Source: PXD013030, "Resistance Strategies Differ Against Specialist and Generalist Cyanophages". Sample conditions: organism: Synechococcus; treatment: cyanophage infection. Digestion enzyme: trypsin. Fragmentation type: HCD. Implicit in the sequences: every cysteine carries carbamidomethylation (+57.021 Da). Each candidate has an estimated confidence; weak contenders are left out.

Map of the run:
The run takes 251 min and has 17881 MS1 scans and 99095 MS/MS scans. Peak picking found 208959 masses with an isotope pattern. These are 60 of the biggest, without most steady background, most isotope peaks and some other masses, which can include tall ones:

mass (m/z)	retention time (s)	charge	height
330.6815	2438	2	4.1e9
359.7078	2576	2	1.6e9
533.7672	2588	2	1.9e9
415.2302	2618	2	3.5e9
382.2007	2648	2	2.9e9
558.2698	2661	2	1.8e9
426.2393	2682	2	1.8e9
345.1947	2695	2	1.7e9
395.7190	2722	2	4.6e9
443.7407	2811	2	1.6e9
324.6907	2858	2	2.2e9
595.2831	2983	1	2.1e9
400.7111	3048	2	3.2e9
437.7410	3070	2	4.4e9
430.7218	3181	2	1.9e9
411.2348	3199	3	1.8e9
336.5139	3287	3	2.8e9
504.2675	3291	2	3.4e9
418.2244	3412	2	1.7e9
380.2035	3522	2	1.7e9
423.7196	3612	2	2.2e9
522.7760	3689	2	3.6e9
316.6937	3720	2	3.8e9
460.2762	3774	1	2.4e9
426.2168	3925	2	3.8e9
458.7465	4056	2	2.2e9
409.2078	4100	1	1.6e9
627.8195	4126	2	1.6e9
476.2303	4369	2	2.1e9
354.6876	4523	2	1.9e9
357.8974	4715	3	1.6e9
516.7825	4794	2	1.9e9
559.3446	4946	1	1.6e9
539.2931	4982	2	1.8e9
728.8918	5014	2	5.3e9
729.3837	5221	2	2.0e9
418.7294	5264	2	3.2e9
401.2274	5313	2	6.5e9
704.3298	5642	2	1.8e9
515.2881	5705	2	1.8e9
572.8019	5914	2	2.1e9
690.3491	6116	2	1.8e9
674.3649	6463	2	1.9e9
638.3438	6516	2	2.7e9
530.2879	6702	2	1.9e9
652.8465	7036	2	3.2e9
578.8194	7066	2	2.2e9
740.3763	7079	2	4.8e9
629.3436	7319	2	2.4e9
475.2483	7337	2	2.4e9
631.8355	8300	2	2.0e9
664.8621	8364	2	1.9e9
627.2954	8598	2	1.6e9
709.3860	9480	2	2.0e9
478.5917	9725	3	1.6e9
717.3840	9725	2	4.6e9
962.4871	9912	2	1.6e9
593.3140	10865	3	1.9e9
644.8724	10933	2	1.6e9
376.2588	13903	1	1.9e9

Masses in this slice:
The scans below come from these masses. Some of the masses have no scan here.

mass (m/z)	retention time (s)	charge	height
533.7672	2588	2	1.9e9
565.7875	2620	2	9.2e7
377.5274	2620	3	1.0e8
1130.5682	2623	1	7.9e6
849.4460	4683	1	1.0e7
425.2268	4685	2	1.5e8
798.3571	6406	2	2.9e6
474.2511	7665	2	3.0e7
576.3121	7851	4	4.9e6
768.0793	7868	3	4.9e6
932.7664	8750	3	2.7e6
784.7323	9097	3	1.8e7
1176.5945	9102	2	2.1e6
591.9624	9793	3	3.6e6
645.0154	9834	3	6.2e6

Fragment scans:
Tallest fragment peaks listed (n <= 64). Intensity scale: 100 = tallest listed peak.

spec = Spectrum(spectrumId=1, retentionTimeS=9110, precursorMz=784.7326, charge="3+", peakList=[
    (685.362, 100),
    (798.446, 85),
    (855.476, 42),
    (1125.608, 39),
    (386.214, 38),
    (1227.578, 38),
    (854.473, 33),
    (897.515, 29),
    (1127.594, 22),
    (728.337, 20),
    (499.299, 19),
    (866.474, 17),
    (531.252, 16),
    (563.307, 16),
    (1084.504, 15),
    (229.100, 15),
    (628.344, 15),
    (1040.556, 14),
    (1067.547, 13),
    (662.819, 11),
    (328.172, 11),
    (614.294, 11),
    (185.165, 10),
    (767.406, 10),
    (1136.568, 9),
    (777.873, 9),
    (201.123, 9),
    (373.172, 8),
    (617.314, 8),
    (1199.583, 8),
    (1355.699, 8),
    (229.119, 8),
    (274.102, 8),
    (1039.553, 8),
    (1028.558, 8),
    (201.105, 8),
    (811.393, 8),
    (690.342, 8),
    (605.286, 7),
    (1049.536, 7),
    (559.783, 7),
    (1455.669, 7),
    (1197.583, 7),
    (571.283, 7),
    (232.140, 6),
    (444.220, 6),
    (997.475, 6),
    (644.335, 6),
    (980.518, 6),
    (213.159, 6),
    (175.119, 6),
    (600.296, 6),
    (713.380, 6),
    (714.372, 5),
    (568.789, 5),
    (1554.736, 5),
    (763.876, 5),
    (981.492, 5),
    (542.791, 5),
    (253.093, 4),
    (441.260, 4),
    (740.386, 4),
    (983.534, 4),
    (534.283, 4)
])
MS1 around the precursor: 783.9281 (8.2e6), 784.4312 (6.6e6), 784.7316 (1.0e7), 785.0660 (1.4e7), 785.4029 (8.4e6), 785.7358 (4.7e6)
Matched peaks: y1 +R at 175.119; y2 +G at 232.140; y4 +PG at 386.214; y5 +L at 499.299; y6 +E at 628.344; y7 +G at 685.362; y8 +I at 798.446; y9 +V at 897.515; y10 +M at 1028.558; y11 +P at 1125.608; y11++ at 563.307; b2 +VE at 229.119; b5 +GER at 571.283; b7 +PV at 767.406; b8 +V at 866.474; b10 +GG at 980.518; b11 +S at 1067.547; b11++ at 534.283; b12 +C at 1227.578; b12++ at 614.294; b13++ +P at 662.819; b14 +M at 1455.669; b14++ at 728.337; b15 +V at 1554.736; b15++ at 777.873; b11-H2O at 1049.536; b12-H2O++ at 605.286; a2 at 201.123; a11 at 1039.553; a12 at 1199.583; VI-CO internal at 185.165; PM-CO internal at 201.105; VI internal at 213.159; PM internal at 229.100
Best match: VEGERPVVGGSCPMVIGELPGGR
How sure: confident, 99%
Next best: n/a

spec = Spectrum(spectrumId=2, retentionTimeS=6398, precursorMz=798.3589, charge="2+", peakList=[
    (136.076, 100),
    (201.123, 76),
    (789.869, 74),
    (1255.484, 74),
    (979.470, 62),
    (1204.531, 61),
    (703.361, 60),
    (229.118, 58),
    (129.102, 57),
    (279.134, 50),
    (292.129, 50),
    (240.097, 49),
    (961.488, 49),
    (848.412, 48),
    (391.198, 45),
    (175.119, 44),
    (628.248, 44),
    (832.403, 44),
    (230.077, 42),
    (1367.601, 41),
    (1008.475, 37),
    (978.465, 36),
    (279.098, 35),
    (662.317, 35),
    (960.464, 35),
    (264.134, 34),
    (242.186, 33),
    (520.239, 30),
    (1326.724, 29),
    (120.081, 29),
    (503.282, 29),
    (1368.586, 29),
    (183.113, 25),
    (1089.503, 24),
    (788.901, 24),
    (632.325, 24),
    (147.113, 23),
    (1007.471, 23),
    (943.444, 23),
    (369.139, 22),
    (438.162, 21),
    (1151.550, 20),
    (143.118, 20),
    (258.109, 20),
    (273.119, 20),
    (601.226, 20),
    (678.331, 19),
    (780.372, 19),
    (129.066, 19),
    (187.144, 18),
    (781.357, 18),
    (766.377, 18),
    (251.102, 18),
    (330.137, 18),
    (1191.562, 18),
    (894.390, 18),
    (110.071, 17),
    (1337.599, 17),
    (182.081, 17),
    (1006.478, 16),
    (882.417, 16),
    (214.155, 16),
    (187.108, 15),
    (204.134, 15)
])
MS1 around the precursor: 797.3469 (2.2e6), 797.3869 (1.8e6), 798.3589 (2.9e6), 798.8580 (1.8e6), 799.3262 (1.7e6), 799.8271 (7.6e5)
Matched peaks: y1 +K at 147.113; y4 +DLQ at 503.282; y5 +E at 632.325; y6 +A at 703.361; y7 +E at 832.403; y8 +Q at 960.464; y9 +E at 1089.503; y10 +D at 1204.531; y11 +Y at 1367.601; b2 +EV at 229.118; y1-H2O at 129.102; y8-NH3 at 943.444; a2 at 201.123; imm(Y) at 136.076
Best match: EVYDEQEAEDLQK
How sure: confident, 99%
Next best: n/a

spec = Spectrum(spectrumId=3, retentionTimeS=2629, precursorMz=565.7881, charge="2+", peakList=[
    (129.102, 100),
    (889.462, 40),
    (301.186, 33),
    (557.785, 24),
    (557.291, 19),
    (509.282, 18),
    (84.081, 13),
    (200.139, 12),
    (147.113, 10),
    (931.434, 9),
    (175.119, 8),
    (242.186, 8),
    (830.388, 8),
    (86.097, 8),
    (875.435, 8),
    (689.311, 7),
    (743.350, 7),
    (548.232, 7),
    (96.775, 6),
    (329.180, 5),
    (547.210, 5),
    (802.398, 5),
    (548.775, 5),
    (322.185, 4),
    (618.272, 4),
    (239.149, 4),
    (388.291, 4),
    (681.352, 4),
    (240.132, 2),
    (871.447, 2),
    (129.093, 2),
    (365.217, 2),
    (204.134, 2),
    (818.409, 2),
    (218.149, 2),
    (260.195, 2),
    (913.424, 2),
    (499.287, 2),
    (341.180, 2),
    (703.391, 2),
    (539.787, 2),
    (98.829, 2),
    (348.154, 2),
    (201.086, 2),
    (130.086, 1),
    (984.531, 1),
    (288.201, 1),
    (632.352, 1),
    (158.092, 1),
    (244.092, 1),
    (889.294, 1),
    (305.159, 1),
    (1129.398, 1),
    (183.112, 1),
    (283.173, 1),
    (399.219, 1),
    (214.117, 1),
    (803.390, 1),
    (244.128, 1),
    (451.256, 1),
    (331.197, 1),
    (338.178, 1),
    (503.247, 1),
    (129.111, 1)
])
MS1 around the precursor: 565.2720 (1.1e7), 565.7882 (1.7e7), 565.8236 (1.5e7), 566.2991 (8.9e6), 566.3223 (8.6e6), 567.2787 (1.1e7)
Matched peaks: y1 +K at 147.113; y2 +G at 204.134; y3 +P at 301.186; y5 +SD at 503.247; y6 +D at 618.272; y7 +A at 689.311; y8 +I at 802.398; y9 +E at 931.434; b2 +AK at 200.139; b3 +E at 329.180; b8 at 830.388; y1-H2O at 129.102; y1-NH3 at 130.086; y9-H2O at 913.424; b2-NH3 at 183.112; imm(K-NH3) at 84.081; imm(L/I) at 86.097
Best match: AKEIADSDPGK
How sure: confident, 99%
Next best: n/a

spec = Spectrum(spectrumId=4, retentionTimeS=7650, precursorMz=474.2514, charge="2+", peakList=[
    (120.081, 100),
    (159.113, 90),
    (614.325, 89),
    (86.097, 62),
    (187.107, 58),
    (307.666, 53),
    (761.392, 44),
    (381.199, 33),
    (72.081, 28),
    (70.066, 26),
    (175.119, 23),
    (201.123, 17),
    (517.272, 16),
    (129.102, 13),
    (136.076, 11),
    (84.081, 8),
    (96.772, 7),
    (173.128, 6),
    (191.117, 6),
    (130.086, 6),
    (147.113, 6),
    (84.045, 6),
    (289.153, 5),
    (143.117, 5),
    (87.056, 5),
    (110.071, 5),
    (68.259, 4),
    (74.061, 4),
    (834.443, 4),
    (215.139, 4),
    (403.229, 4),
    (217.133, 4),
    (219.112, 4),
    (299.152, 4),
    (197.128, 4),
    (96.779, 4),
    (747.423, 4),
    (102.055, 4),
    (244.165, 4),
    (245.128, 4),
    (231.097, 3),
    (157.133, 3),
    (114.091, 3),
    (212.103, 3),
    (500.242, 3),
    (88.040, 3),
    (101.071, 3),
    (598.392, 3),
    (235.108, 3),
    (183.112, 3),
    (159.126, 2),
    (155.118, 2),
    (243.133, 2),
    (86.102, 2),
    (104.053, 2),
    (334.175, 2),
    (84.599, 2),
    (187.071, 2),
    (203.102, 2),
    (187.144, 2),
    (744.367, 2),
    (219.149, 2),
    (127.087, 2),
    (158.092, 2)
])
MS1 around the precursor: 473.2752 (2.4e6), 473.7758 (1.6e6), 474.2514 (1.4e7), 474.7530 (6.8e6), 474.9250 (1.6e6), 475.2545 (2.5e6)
Matched peaks: y1 +R at 175.119; y3 +LD at 403.229; y4 +N at 517.272; y5 +P at 614.325; y5++ at 307.666; y6 +F at 761.392; y6++ at 381.199; b2 +SV at 187.107; b3 +F at 334.175; y1-NH3 at 158.092; y4-NH3 at 500.242; y5-NH3++ at 299.152; y6-NH3 at 744.367; a2 at 159.113; PN internal at 212.103; FP-CO internal at 217.133; FP internal at 245.128; imm(P) at 70.066; imm(V) at 72.081; imm(L/I) at 86.097; imm(N) at 87.056; imm(D) at 88.040; imm(F) at 120.081
Best match: SVFPNLDR
How sure: confident, 99%
Next best: n/a

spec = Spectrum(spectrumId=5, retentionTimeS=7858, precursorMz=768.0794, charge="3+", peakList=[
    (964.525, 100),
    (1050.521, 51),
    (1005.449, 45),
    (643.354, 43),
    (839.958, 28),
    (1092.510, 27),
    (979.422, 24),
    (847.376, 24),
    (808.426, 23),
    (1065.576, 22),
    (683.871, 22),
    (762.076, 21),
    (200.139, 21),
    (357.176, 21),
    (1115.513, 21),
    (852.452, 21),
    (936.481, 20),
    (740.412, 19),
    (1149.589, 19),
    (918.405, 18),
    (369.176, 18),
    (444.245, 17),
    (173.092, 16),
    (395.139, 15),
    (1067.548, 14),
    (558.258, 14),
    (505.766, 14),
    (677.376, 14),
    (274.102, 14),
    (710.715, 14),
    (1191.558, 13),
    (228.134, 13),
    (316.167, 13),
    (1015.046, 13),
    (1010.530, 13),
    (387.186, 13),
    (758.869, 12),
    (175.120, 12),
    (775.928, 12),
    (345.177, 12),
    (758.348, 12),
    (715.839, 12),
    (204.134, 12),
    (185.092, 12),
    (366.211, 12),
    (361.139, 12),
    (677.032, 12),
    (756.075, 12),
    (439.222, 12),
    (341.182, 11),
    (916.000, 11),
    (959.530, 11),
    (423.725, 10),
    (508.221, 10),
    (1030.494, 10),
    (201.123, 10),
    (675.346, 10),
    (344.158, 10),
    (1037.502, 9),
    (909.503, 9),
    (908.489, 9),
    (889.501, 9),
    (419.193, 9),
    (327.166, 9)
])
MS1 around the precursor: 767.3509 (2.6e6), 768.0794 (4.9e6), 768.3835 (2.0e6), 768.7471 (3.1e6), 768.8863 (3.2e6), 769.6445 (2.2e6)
Matched peaks: y1 +R at 175.120; y6++ at 366.211; y7++ +D at 423.725; y16++ at 916.000; y17++ +P at 964.525; y18++ +T at 1015.046; y18+++ at 677.032; y19++ +T at 1065.576; y19+++ at 710.715; b2 +TA at 173.092; b4-H2O at 357.176; parent-H2O+++ at 762.076; SKE-H2O internal at 327.166; SKE internal at 345.177; TTPS internal at 387.186
Best match: TATTPSKETILVVDDEASIRR
How sure: probable, 90%
Next best: n/a

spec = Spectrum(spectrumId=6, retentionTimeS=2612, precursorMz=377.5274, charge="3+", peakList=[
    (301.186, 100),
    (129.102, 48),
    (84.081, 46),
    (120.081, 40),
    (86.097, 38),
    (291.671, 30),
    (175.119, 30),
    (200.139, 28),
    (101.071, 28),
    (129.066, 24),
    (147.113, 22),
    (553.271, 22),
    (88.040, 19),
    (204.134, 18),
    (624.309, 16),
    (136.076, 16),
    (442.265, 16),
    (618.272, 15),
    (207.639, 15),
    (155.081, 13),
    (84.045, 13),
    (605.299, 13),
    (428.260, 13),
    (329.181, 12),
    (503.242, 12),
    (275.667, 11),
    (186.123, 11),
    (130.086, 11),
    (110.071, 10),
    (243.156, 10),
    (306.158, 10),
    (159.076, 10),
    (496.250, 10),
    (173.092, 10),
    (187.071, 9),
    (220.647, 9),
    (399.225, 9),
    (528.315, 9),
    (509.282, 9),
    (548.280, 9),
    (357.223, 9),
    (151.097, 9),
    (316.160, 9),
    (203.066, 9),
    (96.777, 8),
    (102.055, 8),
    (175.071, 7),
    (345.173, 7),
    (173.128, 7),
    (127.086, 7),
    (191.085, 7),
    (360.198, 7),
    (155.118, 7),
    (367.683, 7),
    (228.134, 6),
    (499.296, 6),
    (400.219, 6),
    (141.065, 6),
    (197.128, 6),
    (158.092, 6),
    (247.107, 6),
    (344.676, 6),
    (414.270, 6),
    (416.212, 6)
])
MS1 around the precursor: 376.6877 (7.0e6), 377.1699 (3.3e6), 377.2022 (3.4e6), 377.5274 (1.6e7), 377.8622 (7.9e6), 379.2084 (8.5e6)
The same neutral mass as scan 3, at another charge and at about the same time. Shared peaks include scan 3's b2, b3, y1, y2, y3, y5 and y6.
Matched peaks: y1 +K at 147.113; y2 +G at 204.134; y3 +P at 301.186; y3++ at 151.097; y4 +D at 416.212; y5 +S at 503.242; y6 +D at 618.272; b2 +AK at 200.139; b3 +E at 329.181; b4 +I at 442.265; y1-H2O at 129.102; y1-NH3 at 130.086; y2-H2O at 186.123; b6-NH3++ at 306.158; a4 at 414.270; imm(E-H2O) at 84.045; imm(K-NH3) at 84.081; imm(L/I) at 86.097; imm(D) at 88.040; imm(E) at 102.055
Best match: AKEIADSDPGK
How sure: confident, 99%
Next best: n/a

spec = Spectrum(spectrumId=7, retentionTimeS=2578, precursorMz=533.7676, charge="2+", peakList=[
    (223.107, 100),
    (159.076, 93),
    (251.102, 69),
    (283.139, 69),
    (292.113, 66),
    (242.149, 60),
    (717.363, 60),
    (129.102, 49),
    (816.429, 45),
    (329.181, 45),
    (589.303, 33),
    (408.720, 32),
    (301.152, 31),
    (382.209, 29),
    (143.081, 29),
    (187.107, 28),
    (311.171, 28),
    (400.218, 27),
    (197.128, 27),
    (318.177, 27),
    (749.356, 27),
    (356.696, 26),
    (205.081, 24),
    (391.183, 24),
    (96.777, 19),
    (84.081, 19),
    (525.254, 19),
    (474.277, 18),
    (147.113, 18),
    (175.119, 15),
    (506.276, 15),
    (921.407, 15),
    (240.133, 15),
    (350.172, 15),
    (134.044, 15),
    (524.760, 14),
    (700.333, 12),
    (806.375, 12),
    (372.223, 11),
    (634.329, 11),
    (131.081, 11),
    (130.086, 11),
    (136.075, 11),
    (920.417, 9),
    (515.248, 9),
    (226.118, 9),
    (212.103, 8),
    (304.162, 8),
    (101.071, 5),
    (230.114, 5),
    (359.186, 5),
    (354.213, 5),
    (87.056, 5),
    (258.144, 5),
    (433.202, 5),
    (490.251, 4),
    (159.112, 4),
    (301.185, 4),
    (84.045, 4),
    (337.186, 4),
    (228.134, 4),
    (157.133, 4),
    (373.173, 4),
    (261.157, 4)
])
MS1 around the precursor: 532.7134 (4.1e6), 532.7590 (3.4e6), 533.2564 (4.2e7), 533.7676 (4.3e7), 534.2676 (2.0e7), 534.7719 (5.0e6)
Matched peaks: -
Best match: unidentified

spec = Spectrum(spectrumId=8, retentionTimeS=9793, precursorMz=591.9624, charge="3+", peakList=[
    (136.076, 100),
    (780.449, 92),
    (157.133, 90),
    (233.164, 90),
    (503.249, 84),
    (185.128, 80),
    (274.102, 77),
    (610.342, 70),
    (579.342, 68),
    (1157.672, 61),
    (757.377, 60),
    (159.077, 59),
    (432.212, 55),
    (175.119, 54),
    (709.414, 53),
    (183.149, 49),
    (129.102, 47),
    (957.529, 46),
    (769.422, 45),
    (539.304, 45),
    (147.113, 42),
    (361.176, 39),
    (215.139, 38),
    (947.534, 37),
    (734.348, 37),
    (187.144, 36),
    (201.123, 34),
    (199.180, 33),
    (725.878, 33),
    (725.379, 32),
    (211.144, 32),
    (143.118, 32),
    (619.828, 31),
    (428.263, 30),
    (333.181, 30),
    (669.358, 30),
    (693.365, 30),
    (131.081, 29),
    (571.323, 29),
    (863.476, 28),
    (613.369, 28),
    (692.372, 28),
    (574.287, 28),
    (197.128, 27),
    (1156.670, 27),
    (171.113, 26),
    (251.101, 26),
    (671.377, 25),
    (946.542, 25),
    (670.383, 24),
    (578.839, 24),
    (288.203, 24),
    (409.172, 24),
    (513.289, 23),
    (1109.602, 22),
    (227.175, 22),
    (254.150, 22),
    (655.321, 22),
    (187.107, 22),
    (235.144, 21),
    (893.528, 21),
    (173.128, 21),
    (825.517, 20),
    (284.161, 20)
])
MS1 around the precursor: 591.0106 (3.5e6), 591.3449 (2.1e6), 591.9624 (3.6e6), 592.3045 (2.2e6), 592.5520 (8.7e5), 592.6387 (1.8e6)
Matched peaks: y1 +R at 175.119; y2 +L at 288.203; y4 +HN at 539.304; y5 +A at 610.342; y6 +V at 709.414; y7 +A at 780.449; y8 +I at 893.528; y10 +DT at 1109.602; y11++ +E at 619.828; y12++ +V at 669.358; b2 +TG at 159.077; b3 +D at 274.102; a2 at 131.081; imm(Y) at 136.076
Best match: TGDYVEDTIAVAHNLR
How sure: confident, 99%
Next best: n/a

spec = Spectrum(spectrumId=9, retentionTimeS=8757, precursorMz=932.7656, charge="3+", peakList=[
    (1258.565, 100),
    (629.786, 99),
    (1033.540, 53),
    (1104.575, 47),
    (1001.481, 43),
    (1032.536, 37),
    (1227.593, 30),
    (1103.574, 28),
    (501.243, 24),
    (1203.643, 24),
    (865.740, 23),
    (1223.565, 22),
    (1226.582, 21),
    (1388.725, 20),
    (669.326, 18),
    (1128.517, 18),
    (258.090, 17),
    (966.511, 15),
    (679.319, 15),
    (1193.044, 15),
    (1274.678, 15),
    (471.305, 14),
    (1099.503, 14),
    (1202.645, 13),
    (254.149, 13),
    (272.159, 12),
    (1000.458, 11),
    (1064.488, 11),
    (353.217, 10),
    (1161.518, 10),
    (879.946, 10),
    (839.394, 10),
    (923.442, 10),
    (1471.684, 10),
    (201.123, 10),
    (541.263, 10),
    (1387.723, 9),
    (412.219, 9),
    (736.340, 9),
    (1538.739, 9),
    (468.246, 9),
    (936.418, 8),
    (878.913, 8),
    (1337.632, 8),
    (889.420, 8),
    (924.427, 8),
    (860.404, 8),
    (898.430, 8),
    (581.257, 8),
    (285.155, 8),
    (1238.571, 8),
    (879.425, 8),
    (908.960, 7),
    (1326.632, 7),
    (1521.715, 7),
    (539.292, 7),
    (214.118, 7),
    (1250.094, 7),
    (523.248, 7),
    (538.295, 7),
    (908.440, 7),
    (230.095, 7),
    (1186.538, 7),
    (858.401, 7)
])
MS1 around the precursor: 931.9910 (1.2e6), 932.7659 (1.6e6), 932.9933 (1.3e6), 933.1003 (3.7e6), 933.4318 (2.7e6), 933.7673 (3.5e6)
Matched peaks: y4 at 471.305; y9 at 1001.481; y9++ at 501.243; y10 +C at 1161.518; y10++ at 581.257; y11 +P at 1258.565; y11++ at 629.786; y12++ +V at 679.319; y13 +N at 1471.684; y13++ at 736.340; y15++ +WV at 878.913; y16++ +D at 936.418; y17++ +Q at 1000.458; y18++ +Q at 1064.488; y19++ +Q at 1128.517; y20++ +E at 1193.044; y22+++ +PL at 865.740; b5 at 412.219; b6 +E at 541.263; b7 +Q at 669.326; b14 at 1538.739; b6-H2O at 523.248; b14-NH3 at 1521.715; VN internal at 214.118; PC-CO internal at 230.095; PC internal at 258.090; PLEQ internal at 468.246
Best match: GGSPLEQQQDWVNVPCPSCGEPAKR
How sure: confident, 99%
Next best: n/a

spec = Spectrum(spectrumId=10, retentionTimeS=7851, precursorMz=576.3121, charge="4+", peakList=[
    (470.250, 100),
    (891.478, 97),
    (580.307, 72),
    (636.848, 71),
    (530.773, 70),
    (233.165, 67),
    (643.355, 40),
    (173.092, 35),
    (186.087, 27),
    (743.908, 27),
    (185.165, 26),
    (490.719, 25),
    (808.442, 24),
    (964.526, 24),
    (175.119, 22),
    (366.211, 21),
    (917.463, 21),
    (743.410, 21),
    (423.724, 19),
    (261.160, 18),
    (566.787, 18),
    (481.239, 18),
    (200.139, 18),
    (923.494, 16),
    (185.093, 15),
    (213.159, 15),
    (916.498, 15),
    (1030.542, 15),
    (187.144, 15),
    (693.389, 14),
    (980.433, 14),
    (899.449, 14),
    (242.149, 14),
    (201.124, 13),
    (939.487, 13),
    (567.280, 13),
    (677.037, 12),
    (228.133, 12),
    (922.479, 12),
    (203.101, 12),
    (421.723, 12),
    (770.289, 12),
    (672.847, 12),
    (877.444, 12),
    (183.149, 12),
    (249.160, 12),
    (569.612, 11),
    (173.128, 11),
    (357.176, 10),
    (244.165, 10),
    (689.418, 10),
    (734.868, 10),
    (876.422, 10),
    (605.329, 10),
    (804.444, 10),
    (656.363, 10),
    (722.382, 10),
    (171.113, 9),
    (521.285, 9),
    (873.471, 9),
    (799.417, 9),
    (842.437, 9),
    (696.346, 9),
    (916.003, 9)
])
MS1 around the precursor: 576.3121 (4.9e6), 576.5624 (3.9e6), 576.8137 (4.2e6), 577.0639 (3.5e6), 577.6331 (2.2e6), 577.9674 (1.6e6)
Same neutral mass as scan 5, in a different charge state and at about the same time. The peaks in common include scan 5's b2, y1, y6++, y7++, y16++, y17++ and y18+++.
Matched peaks: y1 +R at 175.119; y6++ at 366.211; y7++ +D at 423.724; y8++ +D at 481.239; y9++ +V at 530.773; y10++ +V at 580.307; y11++ +L at 636.848; y12++ +I at 693.389; y13++ +T at 743.908; y14++ +E at 808.442; y16++ +SK at 916.003; y17++ +P at 964.526; y17+++ at 643.355; y18+++ +T at 677.037; b2 +TA at 173.092; b9 at 917.463; b10 +I at 1030.542; b4-H2O at 357.176; b9-H2O at 899.449; b17-H2O++ at 877.444; SI-CO internal at 173.128; PS internal at 185.093; LV-CO internal at 185.165; SI internal at 201.124; TT internal at 203.101; LV internal at 213.159; PSKETI internal at 656.363; y16++ isotope at 916.498
Best match: TATTPSKETILVVDDEASIRR
How sure: confident, 99%
Next best: n/a

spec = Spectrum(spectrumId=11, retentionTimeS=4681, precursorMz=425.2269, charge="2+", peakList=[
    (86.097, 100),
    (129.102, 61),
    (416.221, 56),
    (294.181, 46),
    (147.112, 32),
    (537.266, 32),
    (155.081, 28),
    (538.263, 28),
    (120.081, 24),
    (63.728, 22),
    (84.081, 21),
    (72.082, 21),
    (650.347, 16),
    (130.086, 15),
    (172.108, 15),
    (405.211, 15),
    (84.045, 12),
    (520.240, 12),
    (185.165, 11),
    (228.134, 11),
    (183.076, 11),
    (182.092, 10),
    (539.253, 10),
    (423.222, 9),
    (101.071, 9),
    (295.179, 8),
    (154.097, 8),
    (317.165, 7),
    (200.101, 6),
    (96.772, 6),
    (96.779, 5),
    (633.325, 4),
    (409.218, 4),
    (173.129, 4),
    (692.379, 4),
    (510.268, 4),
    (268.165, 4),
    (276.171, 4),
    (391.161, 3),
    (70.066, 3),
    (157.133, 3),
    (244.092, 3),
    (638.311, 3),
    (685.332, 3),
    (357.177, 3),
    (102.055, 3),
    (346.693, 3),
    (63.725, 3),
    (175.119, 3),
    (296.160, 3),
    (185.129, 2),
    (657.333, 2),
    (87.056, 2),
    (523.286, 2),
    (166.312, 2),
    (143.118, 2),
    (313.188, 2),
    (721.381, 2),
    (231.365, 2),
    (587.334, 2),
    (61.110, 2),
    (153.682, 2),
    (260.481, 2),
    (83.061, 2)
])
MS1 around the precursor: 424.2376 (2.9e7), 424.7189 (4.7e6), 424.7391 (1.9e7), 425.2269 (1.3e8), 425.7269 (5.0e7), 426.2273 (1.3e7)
Matched peaks: y1 +K at 147.112; y2 +F at 294.181; y3 +E at 423.222; y4 +N at 537.266; y5 +L at 650.347; y6 +A at 721.381; b2 +QA at 200.101; b3 +L at 313.188; y1-H2O at 129.102; y1-NH3 at 130.086; y2-H2O at 276.171; y3-H2O at 405.211; y4-NH3 at 520.240; y5-NH3 at 633.325; y5-NH3++ at 317.165; b2-H2O at 182.092; b2-NH3 at 183.076; b3-H2O at 295.179; b3-NH3 at 296.160; b4-H2O at 409.218; b5-H2O at 538.263; b5-NH3 at 539.253; b6-H2O at 685.332; a1 at 101.071; a2 at 172.108; parent-H2O++ at 416.221; AL-CO internal at 157.133; AL internal at 185.129; LN internal at 228.134; NE internal at 244.092; LNE internal at 357.177; NEF internal at 391.161; imm(E-H2O) at 84.045; imm(K-NH3) at 84.081; imm(L/I) at 86.097; imm(N) at 87.056; imm(E) at 102.055; imm(F) at 120.081
Best match: QALNEFK
How sure: confident, 99%
Next best: n/a

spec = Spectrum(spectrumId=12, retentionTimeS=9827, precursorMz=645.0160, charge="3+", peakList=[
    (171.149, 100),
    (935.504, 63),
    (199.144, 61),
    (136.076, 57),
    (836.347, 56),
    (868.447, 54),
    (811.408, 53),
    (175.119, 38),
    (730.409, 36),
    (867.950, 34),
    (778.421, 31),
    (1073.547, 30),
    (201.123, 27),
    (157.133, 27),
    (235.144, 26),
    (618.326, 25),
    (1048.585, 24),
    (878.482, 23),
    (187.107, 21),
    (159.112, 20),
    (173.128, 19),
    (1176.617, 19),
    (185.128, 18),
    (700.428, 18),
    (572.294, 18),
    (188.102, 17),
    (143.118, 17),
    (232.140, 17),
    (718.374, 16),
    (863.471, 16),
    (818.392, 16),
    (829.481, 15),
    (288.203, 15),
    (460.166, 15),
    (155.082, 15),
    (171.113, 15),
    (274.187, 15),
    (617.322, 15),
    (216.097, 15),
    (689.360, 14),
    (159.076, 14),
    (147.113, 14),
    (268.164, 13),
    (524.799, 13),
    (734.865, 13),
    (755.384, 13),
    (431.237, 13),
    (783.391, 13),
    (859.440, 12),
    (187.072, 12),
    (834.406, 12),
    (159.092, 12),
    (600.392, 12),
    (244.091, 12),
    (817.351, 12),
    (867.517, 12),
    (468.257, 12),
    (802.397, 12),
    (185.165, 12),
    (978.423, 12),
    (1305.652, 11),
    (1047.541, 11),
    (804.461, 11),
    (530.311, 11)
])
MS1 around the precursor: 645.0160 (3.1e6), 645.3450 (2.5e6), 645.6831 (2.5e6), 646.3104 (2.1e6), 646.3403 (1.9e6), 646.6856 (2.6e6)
Matched peaks: y1 +R at 175.119; y2 +G at 232.140; y8 at 878.482; y9 +G at 935.504; y9++ at 468.257; y10 +I at 1048.585; y10++ at 524.799; y13++ +NSW at 718.374; y15++ +GE at 811.408; y16++ +I at 867.950; b2 +VV at 199.144; y8-NH3++ at 431.237; y15-H2O++ at 802.397; y16-NH3++ at 859.440; b15-NH3++ at 778.421; a2 at 171.149; IGP internal at 268.164; imm(W) at 159.092; y16++ isotope at 868.447
Best match: VVIGENSWIGPHAVLEGR
How sure: probable, 90%
Next best: n/a

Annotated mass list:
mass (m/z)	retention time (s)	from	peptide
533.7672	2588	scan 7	unknown
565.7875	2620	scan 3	AKEIADSDPGK
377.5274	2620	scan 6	AKEIADSDPGK
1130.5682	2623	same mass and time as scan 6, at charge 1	AKEIADSDPGK
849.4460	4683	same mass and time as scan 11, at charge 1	QALNEFK
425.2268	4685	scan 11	QALNEFK
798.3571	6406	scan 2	EVYDEQEAEDLQK
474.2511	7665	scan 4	SVFPNLDR
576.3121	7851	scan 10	TATTPSKETILVVDDEASIRR
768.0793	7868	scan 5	TATTPSKETILVVDDEASIRR
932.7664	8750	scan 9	GGSPLEQQQDWVNVPCPSCGEPAKR
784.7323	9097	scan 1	VEGERPVVGGSCPMVIGELPGGR
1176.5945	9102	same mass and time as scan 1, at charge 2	VEGERPVVGGSCPMVIGELPGGR
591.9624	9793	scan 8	TGDYVEDTIAVAHNLR
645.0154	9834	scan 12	VVIGENSWIGPHAVLEGR